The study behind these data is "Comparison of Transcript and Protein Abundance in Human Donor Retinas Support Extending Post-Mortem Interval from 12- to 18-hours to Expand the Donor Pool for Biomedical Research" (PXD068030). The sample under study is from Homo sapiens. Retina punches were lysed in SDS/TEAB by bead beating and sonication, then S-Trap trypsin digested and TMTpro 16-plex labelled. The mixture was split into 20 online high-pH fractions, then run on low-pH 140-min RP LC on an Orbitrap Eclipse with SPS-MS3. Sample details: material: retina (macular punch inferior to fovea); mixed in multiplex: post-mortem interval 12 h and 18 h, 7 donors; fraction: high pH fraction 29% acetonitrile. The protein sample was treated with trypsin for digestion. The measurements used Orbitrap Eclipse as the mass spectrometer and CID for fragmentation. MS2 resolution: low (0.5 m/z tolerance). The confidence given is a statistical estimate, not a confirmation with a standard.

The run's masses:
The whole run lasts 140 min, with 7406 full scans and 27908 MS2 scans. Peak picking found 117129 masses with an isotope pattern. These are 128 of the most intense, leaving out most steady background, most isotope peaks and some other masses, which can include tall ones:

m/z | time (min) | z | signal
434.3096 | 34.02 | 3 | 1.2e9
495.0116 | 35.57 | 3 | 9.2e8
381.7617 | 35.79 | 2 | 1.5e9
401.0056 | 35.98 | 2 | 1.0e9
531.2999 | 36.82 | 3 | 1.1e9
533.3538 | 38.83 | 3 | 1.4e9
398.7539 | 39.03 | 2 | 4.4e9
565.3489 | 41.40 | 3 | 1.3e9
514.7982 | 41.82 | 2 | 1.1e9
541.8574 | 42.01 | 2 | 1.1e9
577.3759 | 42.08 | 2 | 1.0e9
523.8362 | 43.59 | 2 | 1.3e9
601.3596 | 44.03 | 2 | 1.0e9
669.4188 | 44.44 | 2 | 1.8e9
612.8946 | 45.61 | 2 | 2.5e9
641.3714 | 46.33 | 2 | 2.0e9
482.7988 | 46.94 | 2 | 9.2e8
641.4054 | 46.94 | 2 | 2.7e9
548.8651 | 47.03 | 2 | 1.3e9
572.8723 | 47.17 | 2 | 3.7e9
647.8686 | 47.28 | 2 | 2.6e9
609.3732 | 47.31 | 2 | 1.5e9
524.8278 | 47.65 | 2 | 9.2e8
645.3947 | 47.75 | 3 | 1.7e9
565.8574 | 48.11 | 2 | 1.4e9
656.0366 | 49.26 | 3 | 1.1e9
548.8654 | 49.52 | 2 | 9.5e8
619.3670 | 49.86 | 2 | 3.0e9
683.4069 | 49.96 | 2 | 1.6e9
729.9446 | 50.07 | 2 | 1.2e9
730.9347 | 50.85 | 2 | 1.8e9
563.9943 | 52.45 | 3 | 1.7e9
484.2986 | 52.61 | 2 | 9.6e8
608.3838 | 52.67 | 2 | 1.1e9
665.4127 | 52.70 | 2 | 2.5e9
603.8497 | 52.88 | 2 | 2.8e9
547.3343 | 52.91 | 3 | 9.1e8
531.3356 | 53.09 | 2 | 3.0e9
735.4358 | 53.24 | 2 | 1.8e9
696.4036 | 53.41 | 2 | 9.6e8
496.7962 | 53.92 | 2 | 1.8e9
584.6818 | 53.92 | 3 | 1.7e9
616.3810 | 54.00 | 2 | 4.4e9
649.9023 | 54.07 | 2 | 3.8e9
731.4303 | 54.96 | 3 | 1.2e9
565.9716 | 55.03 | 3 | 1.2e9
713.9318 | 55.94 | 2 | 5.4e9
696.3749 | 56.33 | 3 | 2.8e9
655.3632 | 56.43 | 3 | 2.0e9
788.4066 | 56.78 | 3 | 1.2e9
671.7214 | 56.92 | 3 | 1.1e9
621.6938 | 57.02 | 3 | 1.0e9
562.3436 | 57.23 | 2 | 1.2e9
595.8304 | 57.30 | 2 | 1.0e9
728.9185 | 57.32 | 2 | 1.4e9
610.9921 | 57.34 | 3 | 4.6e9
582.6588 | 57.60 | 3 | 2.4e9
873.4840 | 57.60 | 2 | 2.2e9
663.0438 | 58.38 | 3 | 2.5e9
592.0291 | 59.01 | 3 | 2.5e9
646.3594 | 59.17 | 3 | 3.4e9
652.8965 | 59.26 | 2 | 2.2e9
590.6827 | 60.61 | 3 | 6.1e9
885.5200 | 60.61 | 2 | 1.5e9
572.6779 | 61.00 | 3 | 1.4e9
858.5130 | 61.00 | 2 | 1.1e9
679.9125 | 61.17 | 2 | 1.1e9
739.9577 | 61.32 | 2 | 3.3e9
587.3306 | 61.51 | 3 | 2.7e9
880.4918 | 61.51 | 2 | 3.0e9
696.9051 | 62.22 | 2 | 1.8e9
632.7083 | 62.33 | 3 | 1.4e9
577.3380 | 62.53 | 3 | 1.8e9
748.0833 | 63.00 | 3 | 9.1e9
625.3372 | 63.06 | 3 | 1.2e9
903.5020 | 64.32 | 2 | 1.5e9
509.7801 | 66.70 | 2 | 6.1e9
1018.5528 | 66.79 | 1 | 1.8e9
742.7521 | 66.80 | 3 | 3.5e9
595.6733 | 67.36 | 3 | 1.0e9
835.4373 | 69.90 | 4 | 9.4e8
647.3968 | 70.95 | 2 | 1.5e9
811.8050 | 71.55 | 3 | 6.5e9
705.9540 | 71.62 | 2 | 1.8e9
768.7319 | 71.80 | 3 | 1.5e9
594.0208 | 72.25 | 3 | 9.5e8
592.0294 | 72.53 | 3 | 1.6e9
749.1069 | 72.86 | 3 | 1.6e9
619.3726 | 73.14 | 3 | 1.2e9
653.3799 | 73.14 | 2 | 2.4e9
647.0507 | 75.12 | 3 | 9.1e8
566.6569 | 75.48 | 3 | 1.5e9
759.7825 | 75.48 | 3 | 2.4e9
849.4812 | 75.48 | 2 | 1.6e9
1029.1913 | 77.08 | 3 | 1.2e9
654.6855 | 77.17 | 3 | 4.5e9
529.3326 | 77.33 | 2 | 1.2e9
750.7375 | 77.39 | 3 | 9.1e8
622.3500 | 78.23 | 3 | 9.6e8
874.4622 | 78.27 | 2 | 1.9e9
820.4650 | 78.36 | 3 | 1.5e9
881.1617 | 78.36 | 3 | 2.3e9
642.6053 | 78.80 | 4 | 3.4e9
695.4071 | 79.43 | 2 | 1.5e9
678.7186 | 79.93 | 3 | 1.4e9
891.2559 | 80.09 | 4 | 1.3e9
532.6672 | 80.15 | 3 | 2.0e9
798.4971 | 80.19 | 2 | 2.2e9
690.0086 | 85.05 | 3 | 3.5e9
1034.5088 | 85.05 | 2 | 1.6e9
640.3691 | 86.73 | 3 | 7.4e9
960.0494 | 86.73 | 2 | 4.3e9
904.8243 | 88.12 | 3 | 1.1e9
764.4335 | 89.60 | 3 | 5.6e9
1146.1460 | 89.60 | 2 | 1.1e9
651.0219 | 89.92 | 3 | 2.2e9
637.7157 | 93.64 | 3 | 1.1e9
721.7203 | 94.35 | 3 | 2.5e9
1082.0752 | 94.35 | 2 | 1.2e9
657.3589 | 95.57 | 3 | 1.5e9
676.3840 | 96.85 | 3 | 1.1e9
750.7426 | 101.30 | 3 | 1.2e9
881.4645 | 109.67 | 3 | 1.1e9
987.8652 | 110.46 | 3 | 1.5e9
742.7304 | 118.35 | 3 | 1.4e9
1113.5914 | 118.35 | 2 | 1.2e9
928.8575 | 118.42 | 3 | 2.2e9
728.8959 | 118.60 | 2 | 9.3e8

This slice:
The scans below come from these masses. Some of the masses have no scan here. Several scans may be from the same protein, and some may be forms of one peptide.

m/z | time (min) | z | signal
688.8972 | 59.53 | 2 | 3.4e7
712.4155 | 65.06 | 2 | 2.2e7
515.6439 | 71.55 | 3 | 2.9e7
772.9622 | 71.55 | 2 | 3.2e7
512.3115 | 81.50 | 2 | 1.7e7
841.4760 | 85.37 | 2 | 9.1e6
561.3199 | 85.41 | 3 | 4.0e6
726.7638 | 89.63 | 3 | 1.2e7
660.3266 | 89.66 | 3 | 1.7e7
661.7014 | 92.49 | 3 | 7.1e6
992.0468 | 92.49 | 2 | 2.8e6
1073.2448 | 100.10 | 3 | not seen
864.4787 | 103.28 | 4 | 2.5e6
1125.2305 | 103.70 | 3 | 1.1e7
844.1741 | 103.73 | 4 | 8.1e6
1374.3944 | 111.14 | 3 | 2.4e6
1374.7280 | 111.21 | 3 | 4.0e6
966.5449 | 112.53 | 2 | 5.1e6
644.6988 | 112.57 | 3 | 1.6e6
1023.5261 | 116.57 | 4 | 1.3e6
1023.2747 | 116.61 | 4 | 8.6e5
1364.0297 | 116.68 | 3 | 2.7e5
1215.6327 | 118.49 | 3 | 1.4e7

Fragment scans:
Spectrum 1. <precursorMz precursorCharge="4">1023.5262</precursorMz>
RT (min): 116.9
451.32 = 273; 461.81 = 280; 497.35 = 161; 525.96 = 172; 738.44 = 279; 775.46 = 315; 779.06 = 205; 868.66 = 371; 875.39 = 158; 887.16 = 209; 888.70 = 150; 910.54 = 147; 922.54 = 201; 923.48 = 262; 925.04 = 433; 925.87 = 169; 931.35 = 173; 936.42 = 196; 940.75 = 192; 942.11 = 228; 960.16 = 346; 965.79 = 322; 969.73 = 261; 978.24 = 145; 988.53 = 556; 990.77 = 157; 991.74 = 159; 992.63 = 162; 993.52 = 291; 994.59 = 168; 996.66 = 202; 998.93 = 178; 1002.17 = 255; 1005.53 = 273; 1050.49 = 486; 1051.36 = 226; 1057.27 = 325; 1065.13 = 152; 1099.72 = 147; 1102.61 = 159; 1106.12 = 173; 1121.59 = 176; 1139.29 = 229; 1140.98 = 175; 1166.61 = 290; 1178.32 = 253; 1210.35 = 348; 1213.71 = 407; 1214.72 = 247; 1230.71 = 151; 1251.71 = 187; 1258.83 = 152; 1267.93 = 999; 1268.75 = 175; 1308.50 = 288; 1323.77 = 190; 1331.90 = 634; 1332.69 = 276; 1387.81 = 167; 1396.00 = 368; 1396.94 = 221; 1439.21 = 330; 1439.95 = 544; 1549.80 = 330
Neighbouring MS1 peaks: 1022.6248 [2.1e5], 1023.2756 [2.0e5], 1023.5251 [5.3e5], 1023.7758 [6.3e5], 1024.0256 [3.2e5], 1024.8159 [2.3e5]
Candidate peptides: {"[TMTpro]-INDQFAGYSQQDSQELLLFLMDGLHEDLNK[TMTpro] via the M+1 peak": 0.99}
Explained peaks:
y1: 451.32
y5++ or b5++: 461.81
y10++: 738.44
b4: 775.46
y12++: 868.66
y5 or b5: 922.54
y22+++: 960.16
b6: 993.52
b6 M+1: 994.59
b7: 1050.49
b7 M+1: 1051.36
y25+++: 1057.27
b16++: 1065.13
y16++: 1102.61
y26+++: 1106.12
b17++: 1121.59
y17++: 1166.61
b18++: 1178.32
y18++: 1210.35
b8: 1213.71
b8 M+1: 1214.72
b19++: 1251.71
y19-H2O++: 1258.83
y19++: 1267.93
b20++: 1308.50
y20++: 1331.90
y21++: 1396.00
y22++: 1439.21

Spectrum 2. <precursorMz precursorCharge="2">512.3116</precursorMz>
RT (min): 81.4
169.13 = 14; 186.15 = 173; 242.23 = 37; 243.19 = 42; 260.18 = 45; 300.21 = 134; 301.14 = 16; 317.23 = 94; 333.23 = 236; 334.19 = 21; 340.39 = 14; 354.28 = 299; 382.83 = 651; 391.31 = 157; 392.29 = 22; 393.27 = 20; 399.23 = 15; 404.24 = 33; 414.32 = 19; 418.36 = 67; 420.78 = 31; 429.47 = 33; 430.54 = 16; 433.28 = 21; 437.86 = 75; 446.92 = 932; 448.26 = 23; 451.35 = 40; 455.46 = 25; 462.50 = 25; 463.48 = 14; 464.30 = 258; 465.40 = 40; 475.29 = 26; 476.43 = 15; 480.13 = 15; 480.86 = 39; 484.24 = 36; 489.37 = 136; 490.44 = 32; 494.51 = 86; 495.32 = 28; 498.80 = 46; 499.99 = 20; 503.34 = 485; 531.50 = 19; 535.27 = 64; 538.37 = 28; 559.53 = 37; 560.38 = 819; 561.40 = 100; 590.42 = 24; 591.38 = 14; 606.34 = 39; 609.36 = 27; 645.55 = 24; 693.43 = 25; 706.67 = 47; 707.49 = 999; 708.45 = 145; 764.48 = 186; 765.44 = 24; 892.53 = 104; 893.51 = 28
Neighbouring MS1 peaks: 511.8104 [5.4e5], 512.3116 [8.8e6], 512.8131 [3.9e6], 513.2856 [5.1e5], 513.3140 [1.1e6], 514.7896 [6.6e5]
Candidate peptides: {"[TMTpro]-LAAFGQL": 0.99}
Explained peaks:
y2-H2O: 242.23
y2-NH3: 243.19
y2: 260.18
y3-NH3: 300.21
y3: 317.23
b1: 418.36
y4: 464.30
y4 M+1: 465.40
b2: 489.37
b2 M+1: 490.44
precursor-H2O++: 503.34
y5: 535.27
b3: 560.38
b3 M+1: 561.40
y6: 606.34
b4: 707.49
b4 M+1: 708.45
b5: 764.48
b5 M+1: 765.44
b6: 892.53
b6 M+1: 893.51

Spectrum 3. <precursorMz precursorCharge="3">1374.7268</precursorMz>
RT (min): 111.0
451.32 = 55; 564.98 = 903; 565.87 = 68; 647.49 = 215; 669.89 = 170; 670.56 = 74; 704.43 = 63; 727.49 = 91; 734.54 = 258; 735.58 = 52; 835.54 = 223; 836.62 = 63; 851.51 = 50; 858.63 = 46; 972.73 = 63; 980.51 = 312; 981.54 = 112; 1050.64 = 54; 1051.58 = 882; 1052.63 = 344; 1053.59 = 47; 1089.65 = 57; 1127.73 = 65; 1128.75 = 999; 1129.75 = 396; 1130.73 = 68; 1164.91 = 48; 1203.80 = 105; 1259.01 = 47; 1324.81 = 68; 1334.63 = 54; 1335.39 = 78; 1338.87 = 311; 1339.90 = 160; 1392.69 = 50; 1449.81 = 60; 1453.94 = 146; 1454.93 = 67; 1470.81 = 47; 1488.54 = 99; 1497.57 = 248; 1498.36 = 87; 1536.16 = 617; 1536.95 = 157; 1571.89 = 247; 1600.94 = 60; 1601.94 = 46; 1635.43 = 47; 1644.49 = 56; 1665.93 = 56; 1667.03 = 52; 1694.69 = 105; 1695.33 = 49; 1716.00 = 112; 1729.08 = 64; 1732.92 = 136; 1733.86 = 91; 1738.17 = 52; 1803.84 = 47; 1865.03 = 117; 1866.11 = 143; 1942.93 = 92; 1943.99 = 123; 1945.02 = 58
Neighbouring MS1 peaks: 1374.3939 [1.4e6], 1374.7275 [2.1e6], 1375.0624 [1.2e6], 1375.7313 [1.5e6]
Candidate peptides: {"[TMTpro]-SPSQFEAPGPFSEQASLLDLDFDPLPPVTSPVK[TMTpro] via the M+1 peak": 0.95, "[TMTpro]-SPSQFEAPGPFSEQ[Deamidated]ASLLDLDFDPLPPVTSPVK[TMTpro]": 0.05}
The 1 Da shift has two readings: isotope or deamidation.
Explained peaks for the first candidate:
y1: 451.32
y8++: 564.98
y3: 647.49
y10++: 669.89
b4: 704.43
y11++: 727.49
y4: 734.54
y4 M+1: 735.58
y5: 835.54
y5 M+1: 836.62
b5: 851.51
y13++: 858.63
y15++: 972.73
b6: 980.51
b6 M+1: 981.54
b7: 1051.58
b7 M+1: 1052.63
b18++: 1089.65
y8: 1128.75
y8 M+1: 1129.75
y19++: 1164.91
b20++: 1203.80
b22++: 1334.63
y10: 1338.87
y10 M+1: 1339.90
b11: 1449.81
y11: 1453.94
y11 M+1: 1454.93
b25-H2O++: 1488.54
b25++: 1497.57
y26++: 1536.16
y12: 1600.94
y12 M+1: 1601.94
b13: 1665.93
b13 M+1: 1667.03
b29++: 1694.69
y13: 1716.00
b30-H2O++: 1729.08
b30++: 1738.17
b15: 1865.03
b15 M+1: 1866.11
y15: 1943.99
y15 M+1: 1945.02

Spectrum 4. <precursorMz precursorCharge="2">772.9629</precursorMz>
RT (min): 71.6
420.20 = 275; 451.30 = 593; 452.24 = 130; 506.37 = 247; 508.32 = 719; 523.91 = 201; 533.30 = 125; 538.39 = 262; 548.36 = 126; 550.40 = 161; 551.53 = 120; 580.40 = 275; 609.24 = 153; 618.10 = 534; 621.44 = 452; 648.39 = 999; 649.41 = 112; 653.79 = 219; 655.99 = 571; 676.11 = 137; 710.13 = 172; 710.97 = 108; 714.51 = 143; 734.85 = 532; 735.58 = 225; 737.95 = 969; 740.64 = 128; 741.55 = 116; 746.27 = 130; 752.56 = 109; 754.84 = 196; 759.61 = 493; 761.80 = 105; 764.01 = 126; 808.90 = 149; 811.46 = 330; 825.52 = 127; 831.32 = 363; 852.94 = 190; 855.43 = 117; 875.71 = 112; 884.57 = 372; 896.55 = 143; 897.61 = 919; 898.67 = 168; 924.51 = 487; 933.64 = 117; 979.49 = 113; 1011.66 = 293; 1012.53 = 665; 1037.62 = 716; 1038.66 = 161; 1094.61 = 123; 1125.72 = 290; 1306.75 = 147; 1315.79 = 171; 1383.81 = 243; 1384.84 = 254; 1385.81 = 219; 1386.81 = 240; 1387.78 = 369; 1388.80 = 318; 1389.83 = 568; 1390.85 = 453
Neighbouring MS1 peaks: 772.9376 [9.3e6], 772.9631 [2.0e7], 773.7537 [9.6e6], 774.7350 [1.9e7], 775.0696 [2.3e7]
Candidate peptides: {"[TMTpro]-DIDYLIGK[TMTpro]": 0.99}
Explained peaks:
b1: 420.20
y1: 451.30
y1 M+1: 452.24
y2: 508.32
b2: 533.30
y3: 621.44
b3: 648.39
b3 M+1: 649.41
precursor-H2O++: 764.01
b4: 811.46
a5: 896.55
y5: 897.61
y5 M+1: 898.67
b5: 924.51
y6: 1012.53
b6: 1037.62
b6 M+1: 1038.66
b7: 1094.61
y7: 1125.72

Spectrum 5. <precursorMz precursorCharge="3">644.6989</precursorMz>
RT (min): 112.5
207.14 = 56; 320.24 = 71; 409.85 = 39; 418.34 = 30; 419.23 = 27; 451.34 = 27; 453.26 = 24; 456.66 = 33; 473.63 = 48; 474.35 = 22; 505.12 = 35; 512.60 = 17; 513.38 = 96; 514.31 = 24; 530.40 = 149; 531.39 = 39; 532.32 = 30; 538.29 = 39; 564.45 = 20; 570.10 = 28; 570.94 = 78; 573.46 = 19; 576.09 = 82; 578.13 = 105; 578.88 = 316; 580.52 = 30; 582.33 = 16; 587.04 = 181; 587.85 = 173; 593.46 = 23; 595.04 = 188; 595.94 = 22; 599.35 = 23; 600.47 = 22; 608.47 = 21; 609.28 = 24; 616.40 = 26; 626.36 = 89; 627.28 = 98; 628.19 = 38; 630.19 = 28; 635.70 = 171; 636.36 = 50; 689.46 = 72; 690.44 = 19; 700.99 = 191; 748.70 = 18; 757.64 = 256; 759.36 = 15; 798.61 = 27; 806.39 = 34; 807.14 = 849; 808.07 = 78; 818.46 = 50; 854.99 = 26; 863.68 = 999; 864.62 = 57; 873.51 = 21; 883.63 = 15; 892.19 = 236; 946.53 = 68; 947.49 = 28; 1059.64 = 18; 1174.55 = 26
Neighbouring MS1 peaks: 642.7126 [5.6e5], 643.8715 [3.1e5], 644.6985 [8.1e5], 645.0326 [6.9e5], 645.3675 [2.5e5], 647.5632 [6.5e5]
Candidate peptides: {"[TMTpro]-IDGVEQLNNILVIGM": 0.90}
Explained peaks:
y2: 207.14
y3: 320.24
b1: 418.34
b7++: 530.40
b4: 689.46
b4 M+1: 690.44
b10++: 700.99
b11++: 757.64
b12++: 807.14
b5: 818.46
b13++: 863.68
y8: 873.51
b14++: 892.19
b6: 946.53
b6 M+1: 947.49
b7: 1059.64

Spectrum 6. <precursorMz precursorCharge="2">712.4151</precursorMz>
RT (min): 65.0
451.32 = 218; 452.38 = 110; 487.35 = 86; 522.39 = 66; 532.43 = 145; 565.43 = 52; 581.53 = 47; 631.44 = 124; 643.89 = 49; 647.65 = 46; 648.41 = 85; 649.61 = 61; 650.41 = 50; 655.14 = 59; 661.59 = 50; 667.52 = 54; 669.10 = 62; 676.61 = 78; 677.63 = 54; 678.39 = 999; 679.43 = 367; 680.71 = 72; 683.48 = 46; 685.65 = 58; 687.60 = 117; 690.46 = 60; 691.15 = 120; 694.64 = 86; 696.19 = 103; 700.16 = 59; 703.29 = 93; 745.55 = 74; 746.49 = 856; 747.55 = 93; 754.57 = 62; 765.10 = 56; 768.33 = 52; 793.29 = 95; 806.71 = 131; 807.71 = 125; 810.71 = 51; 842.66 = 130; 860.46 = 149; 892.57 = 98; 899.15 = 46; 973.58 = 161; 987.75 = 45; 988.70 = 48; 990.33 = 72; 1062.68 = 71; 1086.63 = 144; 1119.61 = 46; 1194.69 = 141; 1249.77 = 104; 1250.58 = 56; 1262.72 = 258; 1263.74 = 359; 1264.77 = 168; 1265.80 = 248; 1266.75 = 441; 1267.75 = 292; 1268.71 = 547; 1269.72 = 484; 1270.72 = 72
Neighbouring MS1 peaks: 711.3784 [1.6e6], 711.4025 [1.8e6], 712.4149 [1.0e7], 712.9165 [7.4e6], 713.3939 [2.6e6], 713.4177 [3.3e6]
Candidate peptides: {"[TMTpro]-GGIVDNILYR": 0.99}
Explained peaks:
y3: 451.32
b3: 532.43
b4: 631.44
y5: 678.39
y5 M+1: 679.43
precursor-H2O++: 703.29
b5: 746.49
b5 M+1: 747.55
b6: 860.46
y7: 892.57
b7: 973.58
y9: 1062.68
b8: 1086.63
b9: 1249.77
b9 M+1: 1250.58

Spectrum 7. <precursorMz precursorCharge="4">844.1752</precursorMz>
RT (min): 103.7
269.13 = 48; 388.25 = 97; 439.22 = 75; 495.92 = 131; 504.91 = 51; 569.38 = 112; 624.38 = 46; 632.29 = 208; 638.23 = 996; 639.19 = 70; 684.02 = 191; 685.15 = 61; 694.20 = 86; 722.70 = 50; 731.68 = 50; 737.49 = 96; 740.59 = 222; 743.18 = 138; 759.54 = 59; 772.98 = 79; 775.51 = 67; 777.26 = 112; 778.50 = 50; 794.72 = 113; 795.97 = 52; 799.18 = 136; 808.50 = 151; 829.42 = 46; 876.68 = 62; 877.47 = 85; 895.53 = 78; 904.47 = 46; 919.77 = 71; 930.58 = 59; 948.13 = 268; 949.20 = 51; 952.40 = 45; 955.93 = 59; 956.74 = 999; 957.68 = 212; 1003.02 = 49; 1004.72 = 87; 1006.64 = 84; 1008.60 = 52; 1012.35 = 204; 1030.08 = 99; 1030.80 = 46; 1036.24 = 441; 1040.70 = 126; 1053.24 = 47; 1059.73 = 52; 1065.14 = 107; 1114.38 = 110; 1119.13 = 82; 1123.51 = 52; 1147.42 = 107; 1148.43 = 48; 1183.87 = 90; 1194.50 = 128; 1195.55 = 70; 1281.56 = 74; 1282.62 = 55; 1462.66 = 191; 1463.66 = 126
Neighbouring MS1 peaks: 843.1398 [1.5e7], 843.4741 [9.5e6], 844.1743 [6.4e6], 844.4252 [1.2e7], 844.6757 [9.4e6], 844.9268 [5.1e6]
Candidate peptides: {"[TMTpro]-GDFLASLENDIK[TMTpro]PAFGTNQEDYASY": 0.99}
Explained peaks:
y2: 269.13
b8++: 569.38
b3: 624.38
b10++: 684.02
b4: 737.49
b11++: 740.59
b5: 808.50
b6-H2O: 877.47
b6: 895.53
b12++: 956.74
y15++: 1004.72
b7: 1008.60
b14++: 1040.70
y16-H2O++: 1053.24
b15++: 1114.38
y17++: 1119.13
y10: 1147.42
y10 M+1: 1148.43
y18++: 1183.87
y13: 1462.66
y13 M+1: 1463.66

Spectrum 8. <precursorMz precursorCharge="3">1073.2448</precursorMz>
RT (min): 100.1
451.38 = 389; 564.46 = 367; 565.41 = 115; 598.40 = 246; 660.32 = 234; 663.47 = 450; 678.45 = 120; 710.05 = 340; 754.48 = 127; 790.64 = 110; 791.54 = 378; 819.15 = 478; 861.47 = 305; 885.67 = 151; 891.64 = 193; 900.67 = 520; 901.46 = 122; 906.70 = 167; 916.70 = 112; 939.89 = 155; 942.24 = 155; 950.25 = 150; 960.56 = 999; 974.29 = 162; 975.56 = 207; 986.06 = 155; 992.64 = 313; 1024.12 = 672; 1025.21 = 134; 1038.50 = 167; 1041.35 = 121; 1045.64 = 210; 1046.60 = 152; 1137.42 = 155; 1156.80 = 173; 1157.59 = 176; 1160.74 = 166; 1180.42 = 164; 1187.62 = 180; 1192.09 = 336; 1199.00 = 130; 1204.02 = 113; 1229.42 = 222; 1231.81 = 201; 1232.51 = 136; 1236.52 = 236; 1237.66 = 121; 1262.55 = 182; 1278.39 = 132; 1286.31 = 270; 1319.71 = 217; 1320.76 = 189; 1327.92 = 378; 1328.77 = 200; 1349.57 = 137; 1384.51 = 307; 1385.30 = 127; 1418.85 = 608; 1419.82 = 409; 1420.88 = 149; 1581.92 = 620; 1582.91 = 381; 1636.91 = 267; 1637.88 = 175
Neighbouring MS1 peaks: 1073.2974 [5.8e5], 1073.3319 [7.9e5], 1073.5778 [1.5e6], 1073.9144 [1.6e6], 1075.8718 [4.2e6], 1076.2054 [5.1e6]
Candidate peptides: {"[TMTpro]-IFLIDC[Carbamidomethyl]PGVVYPSEDSETDIVLK[TMTpro]": 0.99}
Explained peaks:
y1: 451.38
y2: 564.46
y3: 663.47
b3: 678.45
b10++: 710.05
b4 or b11++: 791.54
y12++: 819.15
y5: 891.64
y13++: 900.67
b5: 906.70
y14++: 950.25
y6: 992.64
y18++: 1156.80
b20++: 1278.39
b9: 1319.71
b9 M+1: 1320.76
b21++: 1327.92
b22++: 1384.51
b10: 1418.85
b10 M+1: 1419.82
b11: 1581.92
b11 M+1: 1582.91
y12: 1636.91
y12 M+1: 1637.88

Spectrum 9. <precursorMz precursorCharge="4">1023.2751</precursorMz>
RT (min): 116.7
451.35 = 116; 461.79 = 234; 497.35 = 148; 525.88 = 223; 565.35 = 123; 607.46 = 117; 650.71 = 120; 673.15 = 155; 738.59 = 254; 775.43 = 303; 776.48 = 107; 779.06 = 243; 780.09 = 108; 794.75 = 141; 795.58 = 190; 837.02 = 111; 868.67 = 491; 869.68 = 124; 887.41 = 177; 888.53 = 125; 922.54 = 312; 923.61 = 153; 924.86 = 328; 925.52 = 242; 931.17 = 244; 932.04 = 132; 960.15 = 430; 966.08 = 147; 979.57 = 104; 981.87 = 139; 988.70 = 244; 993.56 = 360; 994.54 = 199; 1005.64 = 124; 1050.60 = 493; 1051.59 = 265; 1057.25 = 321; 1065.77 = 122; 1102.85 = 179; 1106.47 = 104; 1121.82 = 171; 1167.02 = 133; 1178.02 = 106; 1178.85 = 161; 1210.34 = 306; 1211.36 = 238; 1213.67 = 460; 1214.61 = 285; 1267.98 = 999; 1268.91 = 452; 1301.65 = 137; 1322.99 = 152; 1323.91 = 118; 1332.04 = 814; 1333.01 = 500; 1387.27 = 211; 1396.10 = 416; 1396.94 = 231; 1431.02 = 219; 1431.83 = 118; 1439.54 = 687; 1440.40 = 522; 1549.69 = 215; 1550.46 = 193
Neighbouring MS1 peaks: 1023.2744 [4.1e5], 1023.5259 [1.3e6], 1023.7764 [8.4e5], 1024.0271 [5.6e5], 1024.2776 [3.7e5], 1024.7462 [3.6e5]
Candidate peptides: {"[TMTpro]-INDQFAGYSQQDSQELLLFLMDGLHEDLNK[TMTpro]": 0.99}
Explained peaks:
y1: 451.35
y5++ or b5++: 461.79
y2: 565.35
y10++: 738.59
b4: 775.43
y12++: 868.67
y5 or b5: 922.54
y21+++: 931.17
y22+++: 960.15
b6: 993.56
b6 M+1: 994.54
b7: 1050.60
b7 M+1: 1051.59
y25+++: 1057.25
y16++: 1102.85
b17++: 1121.82
y17++: 1167.02
b18++: 1178.02
y18++: 1210.34
b8: 1213.67
b8 M+1: 1214.61
y19++: 1267.98
y20++: 1332.04
y21++: 1396.10
y22++: 1439.54
y24++: 1549.69

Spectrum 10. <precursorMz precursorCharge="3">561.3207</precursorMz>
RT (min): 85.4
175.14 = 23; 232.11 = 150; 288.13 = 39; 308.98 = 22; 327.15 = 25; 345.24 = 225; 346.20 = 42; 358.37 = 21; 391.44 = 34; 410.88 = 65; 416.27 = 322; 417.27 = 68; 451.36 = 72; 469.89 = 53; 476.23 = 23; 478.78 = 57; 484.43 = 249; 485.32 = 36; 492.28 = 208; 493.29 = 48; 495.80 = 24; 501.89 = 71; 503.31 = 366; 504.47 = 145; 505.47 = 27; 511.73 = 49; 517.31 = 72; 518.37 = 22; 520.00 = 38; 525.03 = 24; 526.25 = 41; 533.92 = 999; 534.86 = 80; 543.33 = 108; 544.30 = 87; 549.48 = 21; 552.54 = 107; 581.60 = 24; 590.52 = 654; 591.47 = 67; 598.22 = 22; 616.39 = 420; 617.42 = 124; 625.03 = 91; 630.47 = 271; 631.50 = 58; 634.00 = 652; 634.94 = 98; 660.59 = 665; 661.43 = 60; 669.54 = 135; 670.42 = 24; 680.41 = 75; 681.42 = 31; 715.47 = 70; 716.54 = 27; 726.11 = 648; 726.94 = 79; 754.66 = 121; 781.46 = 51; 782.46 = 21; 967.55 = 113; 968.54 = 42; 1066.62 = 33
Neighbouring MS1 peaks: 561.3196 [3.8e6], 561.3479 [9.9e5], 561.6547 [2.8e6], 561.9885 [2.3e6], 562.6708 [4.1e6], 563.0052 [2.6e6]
Candidate peptides: {"[TMTpro]-DFITGEVISALGR": 0.99}
Explained peaks:
y1: 175.14
y2: 232.11
y3: 345.24
y7++: 358.37
y4: 416.27
y4 M+1: 417.27
y9++: 451.36
b6++: 484.43
y10++: 501.89
y5: 503.31
y5 M+1: 504.47
b7++: 533.92
b8++: 590.52
y6: 616.39
y6 M+1: 617.42
b9-H2O++: 625.03
b9++: 634.00
b10-H2O++: 660.59
b10++: 669.54
b3: 680.41
b3 M+1: 681.42
y7: 715.47
y7 M+1: 716.54
b11++: 726.11
b12++: 754.66
b4: 781.46
b4 M+1: 782.46
b6: 967.55
b6 M+1: 968.54
b7: 1066.62

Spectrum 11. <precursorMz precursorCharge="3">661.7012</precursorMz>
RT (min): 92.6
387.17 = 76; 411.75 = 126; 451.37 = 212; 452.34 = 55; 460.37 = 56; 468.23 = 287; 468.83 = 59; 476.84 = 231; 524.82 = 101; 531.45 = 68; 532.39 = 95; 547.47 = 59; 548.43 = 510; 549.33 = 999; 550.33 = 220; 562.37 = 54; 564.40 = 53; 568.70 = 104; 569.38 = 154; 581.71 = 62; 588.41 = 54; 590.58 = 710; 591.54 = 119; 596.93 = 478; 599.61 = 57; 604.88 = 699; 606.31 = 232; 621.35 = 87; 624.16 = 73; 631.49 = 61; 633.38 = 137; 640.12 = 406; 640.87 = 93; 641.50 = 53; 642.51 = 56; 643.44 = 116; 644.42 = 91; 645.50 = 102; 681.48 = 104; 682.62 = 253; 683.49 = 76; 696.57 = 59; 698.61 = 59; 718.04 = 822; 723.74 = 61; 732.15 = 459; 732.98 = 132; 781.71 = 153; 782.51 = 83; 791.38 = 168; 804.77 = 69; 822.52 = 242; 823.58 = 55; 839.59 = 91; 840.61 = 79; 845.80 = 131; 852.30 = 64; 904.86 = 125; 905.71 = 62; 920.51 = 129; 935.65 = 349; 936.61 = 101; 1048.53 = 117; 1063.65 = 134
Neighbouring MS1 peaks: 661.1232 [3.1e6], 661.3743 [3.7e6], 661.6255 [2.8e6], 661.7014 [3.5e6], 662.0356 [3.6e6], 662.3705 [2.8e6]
Candidate peptides: {"[TMTpro]-LLQYIQEEIPNYR": 0.99}
Explained peaks:
y8++: 524.82
b2: 531.45
b6++: 532.39
y4: 549.33
y4 M+1: 550.33
b7++: 596.93
a3: 631.49
b3-H2O: 641.50
b3-NH3: 642.51
b9++: 718.04
y6: 791.38
b4: 822.52
y7: 920.51
b5: 935.65
b5 M+1: 936.61
y8: 1048.53
b6: 1063.65

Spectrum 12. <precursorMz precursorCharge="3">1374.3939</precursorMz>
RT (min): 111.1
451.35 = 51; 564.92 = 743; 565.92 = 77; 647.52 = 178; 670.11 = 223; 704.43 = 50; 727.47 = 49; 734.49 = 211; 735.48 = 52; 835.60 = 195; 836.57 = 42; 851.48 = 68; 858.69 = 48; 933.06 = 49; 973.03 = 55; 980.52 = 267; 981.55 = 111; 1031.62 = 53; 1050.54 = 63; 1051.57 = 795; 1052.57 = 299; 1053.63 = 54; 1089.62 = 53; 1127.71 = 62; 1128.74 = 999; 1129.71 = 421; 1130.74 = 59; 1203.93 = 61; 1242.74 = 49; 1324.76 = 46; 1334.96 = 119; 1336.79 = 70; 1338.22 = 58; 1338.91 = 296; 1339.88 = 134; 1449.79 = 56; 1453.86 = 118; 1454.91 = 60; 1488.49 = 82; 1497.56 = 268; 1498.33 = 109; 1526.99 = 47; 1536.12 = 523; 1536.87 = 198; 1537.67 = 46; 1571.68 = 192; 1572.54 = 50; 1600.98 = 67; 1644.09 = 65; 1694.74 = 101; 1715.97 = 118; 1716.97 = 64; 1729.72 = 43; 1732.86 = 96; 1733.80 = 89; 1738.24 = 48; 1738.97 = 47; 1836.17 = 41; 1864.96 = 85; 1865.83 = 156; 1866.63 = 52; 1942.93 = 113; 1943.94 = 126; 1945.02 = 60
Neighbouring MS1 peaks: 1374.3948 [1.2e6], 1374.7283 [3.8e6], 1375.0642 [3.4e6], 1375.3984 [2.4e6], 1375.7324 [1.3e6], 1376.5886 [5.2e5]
Candidate peptides: {"[TMTpro]-SPSQFEAPGPFSEQASLLDLDFDPLPPVTSPVK[TMTpro]": 0.99}
Explained peaks:
y1: 451.35
y8++: 564.92
y3: 647.52
y10++: 670.11
b4: 704.43
y11++: 727.47
y4: 734.49
y4 M+1: 735.48
y5: 835.60
y5 M+1: 836.57
b5: 851.48
y13++: 858.69
b6: 980.52
b6 M+1: 981.55
y7: 1031.62
b7: 1051.57
b7 M+1: 1052.57
b18++: 1089.62
y8: 1128.74
y8 M+1: 1129.71
b20++: 1203.93
b22++: 1334.96
y22++: 1336.79
y10: 1338.91
y10 M+1: 1339.88
b11: 1449.79
y11: 1453.86
y11 M+1: 1454.91
b25-H2O++: 1488.49
b25++: 1497.56
y26-H2O++: 1526.99
y26++: 1536.12
y27++: 1571.68
y12: 1600.98
b28++: 1644.09
b29++: 1694.74
y13: 1715.97
y13 M+1: 1716.97
b32++: 1836.17
b15: 1864.96
y32++: 1865.83

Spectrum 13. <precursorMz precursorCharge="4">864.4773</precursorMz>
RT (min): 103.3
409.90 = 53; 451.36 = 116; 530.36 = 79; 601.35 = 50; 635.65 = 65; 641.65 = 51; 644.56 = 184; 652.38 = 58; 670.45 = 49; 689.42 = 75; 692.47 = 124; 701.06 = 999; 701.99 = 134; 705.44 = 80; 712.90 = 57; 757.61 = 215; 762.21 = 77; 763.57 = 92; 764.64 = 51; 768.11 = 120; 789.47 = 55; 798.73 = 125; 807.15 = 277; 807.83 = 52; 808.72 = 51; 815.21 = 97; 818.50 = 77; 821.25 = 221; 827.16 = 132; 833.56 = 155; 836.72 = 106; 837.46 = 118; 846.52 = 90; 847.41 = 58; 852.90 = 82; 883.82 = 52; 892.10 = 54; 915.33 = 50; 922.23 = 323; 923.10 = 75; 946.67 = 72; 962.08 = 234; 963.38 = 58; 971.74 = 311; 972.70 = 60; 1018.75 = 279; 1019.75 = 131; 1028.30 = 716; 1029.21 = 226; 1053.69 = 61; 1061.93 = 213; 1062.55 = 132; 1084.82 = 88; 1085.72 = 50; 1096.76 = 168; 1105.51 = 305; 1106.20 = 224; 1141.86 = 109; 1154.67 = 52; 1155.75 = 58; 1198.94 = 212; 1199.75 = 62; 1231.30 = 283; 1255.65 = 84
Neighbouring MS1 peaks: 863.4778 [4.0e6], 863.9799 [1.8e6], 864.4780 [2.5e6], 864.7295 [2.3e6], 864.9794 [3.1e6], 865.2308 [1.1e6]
Against scan 5, the neutral mass is about 1522.81 Da heavier. The peaks in common include that scan's b4, b5, b6, b10++, b11++, b12++ and b14++.
Candidate peptides: {"[TMTpro]-IDGVEQLNNILVIGM[Oxidation]TNRPDLIDEALLR": 0.99}
Explained peaks:
y5: 601.35
b4: 689.42
b10++: 701.06
y12++: 712.90
b11++: 757.61
y13++: 763.57
b12++: 807.15
b5: 818.50
b14++: 892.10
y16++: 922.23
b6: 946.67
y17++: 971.74
y18++: 1028.30
y19++: 1084.82
y20++: 1141.86
y10: 1154.67
b8-H2O: 1155.75
y21++: 1198.94
y22++: 1255.65

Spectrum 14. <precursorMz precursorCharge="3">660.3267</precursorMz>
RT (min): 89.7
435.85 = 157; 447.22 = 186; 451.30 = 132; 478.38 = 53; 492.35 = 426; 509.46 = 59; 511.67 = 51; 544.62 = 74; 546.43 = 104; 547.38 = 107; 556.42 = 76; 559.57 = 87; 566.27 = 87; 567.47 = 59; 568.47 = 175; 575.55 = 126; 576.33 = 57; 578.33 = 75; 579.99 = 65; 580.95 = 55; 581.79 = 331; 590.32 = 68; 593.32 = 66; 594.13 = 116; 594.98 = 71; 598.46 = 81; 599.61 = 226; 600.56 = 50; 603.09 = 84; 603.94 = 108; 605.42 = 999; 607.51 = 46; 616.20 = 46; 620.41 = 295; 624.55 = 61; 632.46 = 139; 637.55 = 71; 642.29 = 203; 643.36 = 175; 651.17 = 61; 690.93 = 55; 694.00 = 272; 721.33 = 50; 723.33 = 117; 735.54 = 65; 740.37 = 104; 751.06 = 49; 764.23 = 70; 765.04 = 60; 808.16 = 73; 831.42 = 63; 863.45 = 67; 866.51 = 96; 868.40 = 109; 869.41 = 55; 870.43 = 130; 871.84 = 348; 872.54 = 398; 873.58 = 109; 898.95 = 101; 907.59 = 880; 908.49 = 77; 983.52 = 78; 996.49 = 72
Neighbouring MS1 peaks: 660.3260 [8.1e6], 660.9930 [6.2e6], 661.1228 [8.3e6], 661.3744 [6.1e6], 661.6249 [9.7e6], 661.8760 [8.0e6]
Candidate peptides: {"[TMTpro]-M[Oxidation]AAEFIQQFNNQAF": 0.90}
Explained peaks:
b6++: 492.35
b7-H2O++: 547.38
b7++: 556.42
a3: 566.27
y5: 593.32
b8++: 620.41
b9++: 694.00
b4: 723.33
y6: 740.37
y7: 868.40
y7 M+1: 869.41
b5: 870.43
b12++: 871.84
b13++: 907.59
b6: 983.52
y8: 996.49

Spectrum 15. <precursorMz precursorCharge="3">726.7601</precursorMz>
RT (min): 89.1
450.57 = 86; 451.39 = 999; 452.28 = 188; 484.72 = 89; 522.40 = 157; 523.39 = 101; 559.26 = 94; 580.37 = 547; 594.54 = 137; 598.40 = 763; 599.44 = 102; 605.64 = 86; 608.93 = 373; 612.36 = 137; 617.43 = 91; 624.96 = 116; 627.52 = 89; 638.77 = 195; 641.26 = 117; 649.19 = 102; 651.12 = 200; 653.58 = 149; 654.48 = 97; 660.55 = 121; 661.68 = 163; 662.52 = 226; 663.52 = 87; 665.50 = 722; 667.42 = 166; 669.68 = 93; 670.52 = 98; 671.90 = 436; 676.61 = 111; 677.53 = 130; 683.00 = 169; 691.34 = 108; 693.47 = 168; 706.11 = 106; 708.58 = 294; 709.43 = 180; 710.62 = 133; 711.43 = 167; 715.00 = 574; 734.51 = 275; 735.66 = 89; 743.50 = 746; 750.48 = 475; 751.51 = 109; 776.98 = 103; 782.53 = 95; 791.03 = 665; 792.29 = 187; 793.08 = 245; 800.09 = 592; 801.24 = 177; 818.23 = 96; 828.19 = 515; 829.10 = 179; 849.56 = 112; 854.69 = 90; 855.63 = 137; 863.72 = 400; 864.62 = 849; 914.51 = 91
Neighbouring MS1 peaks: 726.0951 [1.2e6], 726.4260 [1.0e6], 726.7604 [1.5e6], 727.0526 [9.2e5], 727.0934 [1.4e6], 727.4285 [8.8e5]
Candidate peptides: {"[TMTpro]-LNQNLN[Deamidated]DVLVGLEK[TMTpro]": 0.30, "[TMTpro]-LNQN[Deamidated]LNDVLVGLEK[TMTpro]": 0.25, "[TMTpro]-LN[Deamidated]QNLNDVLVGLEK[TMTpro]": 0.25, "[TMTpro]-LNQ[Deamidated]NLNDVLVGLEK[TMTpro]": 0.05, "something else": 0.15}
Same sequence; the site is what is uncertain.
Explained peaks for the first candidate:
y1: 451.39
y1 M+1: 452.28
b7++: 559.26
y2: 580.37
b8++: 608.93
b3: 660.55
b9++: 665.50
y3: 693.47
b10++: 715.00
b11++: 743.50
y4: 750.48
y4 M+1: 751.51
b12-H2O++: 791.03
b12++: 800.09
y5: 849.56
b13++: 864.62

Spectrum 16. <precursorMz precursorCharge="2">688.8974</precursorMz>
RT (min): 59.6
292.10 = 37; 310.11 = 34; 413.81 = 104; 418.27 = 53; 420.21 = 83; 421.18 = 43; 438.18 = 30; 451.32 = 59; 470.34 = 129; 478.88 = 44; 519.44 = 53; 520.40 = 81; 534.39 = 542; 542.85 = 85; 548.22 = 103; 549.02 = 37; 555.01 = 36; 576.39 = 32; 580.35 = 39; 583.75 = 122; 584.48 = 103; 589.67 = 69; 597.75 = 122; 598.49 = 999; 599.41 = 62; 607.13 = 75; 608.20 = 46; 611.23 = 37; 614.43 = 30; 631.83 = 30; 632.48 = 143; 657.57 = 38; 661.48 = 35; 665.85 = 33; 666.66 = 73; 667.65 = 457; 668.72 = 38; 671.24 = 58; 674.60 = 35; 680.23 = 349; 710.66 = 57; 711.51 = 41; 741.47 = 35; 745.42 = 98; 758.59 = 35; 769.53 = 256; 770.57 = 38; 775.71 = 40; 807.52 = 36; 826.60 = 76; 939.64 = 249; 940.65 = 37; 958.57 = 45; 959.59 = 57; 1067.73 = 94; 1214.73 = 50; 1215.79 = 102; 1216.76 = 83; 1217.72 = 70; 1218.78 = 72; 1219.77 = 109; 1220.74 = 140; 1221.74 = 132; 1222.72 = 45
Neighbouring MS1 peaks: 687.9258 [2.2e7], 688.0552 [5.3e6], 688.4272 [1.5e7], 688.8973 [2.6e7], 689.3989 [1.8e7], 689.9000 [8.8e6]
Candidate peptides: {"[TMTpro]-LTLHGLQQY": 0.99}
Explained peaks:
y2-H2O: 292.10
y2: 310.11
b5++: 413.81
b1: 418.27
y3-H2O: 420.21
y3: 438.18
b6++: 470.34
b2: 519.44
b7++: 534.39
b8++: 598.49
b3-H2O: 614.43
b3: 632.48
precursor-H2O++: 680.23
y6: 745.42
b4: 769.53
b4 M+1: 770.57
b5: 826.60
b6: 939.64
b6 M+1: 940.65
y8: 959.59
b7: 1067.73

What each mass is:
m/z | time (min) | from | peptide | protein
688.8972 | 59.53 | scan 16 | [TMTpro]-LTLHGLQQY | DDX39B (or a close relative)
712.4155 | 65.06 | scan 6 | [TMTpro]-GGIVDNILYR | COX7A1
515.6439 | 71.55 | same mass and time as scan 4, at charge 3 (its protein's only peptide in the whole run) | [TMTpro]-DIDYLIGK[TMTpro] | TRIM36 (rests on one peptide)
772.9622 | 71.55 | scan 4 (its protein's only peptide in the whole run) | [TMTpro]-DIDYLIGK[TMTpro] | TRIM36 (rests on one peptide)
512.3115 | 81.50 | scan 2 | [TMTpro]-LAAFGQL | ILF3
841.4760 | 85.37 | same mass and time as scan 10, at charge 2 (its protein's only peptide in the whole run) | [TMTpro]-DFITGEVISALGR | ABLIM3 (rests on one peptide)
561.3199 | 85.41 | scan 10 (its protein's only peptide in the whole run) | [TMTpro]-DFITGEVISALGR | ABLIM3 (rests on one peptide)
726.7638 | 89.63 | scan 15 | [TMTpro]-LNQNLN[Deamidated]DVLVGLEK[TMTpro] (site uncertain) | BIN1
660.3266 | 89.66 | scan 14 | [TMTpro]-M[Oxidation]AAEFIQQFNNQAF | NSF
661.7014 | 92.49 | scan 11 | [TMTpro]-LLQYIQEEIPNYR | PRPSAP1
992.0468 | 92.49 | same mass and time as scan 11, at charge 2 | [TMTpro]-LLQYIQEEIPNYR | PRPSAP1
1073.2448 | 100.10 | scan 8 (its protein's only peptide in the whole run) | [TMTpro]-IFLIDC[Carbamidomethyl]PGVVYPSEDSETDIVLK[TMTpro] | GNL2 (rests on one peptide)
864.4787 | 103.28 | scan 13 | [TMTpro]-IDGVEQLNNILVIGM[Oxidation]TNRPDLIDEALLR | NSF
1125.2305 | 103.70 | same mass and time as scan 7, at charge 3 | [TMTpro]-GDFLASLENDIK[TMTpro]PAFGTNQEDYASY | NSF
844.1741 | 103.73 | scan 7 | [TMTpro]-GDFLASLENDIK[TMTpro]PAFGTNQEDYASY | NSF
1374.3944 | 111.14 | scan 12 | [TMTpro]-SPSQFEAPGPFSEQASLLDLDFDPLPPVTSPVK[TMTpro] | a variant or close relative of BIN1
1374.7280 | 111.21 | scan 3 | [TMTpro]-SPSQFEAPGPFSEQASLLDLDFDPLPPVTSPVK[TMTpro] via the M+1 peak | a variant or close relative of BIN1
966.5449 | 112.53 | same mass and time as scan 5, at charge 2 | [TMTpro]-IDGVEQLNNILVIGM | NSF
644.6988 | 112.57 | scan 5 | [TMTpro]-IDGVEQLNNILVIGM | NSF
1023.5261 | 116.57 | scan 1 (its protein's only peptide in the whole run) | [TMTpro]-INDQFAGYSQQDSQELLLFLMDGLHEDLNK[TMTpro] via the M+1 peak | USP8 (rests on one peptide)
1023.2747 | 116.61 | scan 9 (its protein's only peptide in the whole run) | [TMTpro]-INDQFAGYSQQDSQELLLFLMDGLHEDLNK[TMTpro] | USP8 (rests on one peptide)
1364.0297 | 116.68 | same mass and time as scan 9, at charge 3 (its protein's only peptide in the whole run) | [TMTpro]-INDQFAGYSQQDSQELLLFLMDGLHEDLNK[TMTpro] | USP8 (rests on one peptide)
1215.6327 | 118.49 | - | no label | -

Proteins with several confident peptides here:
- Scans 3, 12 and 15: 2 peptides of Myc box-dependent-interacting protein 1 (BIN1, O00499) or of its close relatives.
- Scans 5, 7, 13 and 14: 4 peptides of Vesicle-fusing ATPase (NSF, P46459). These scans cover residues 117-130, 358-385 and 478-502 of its 744 residues.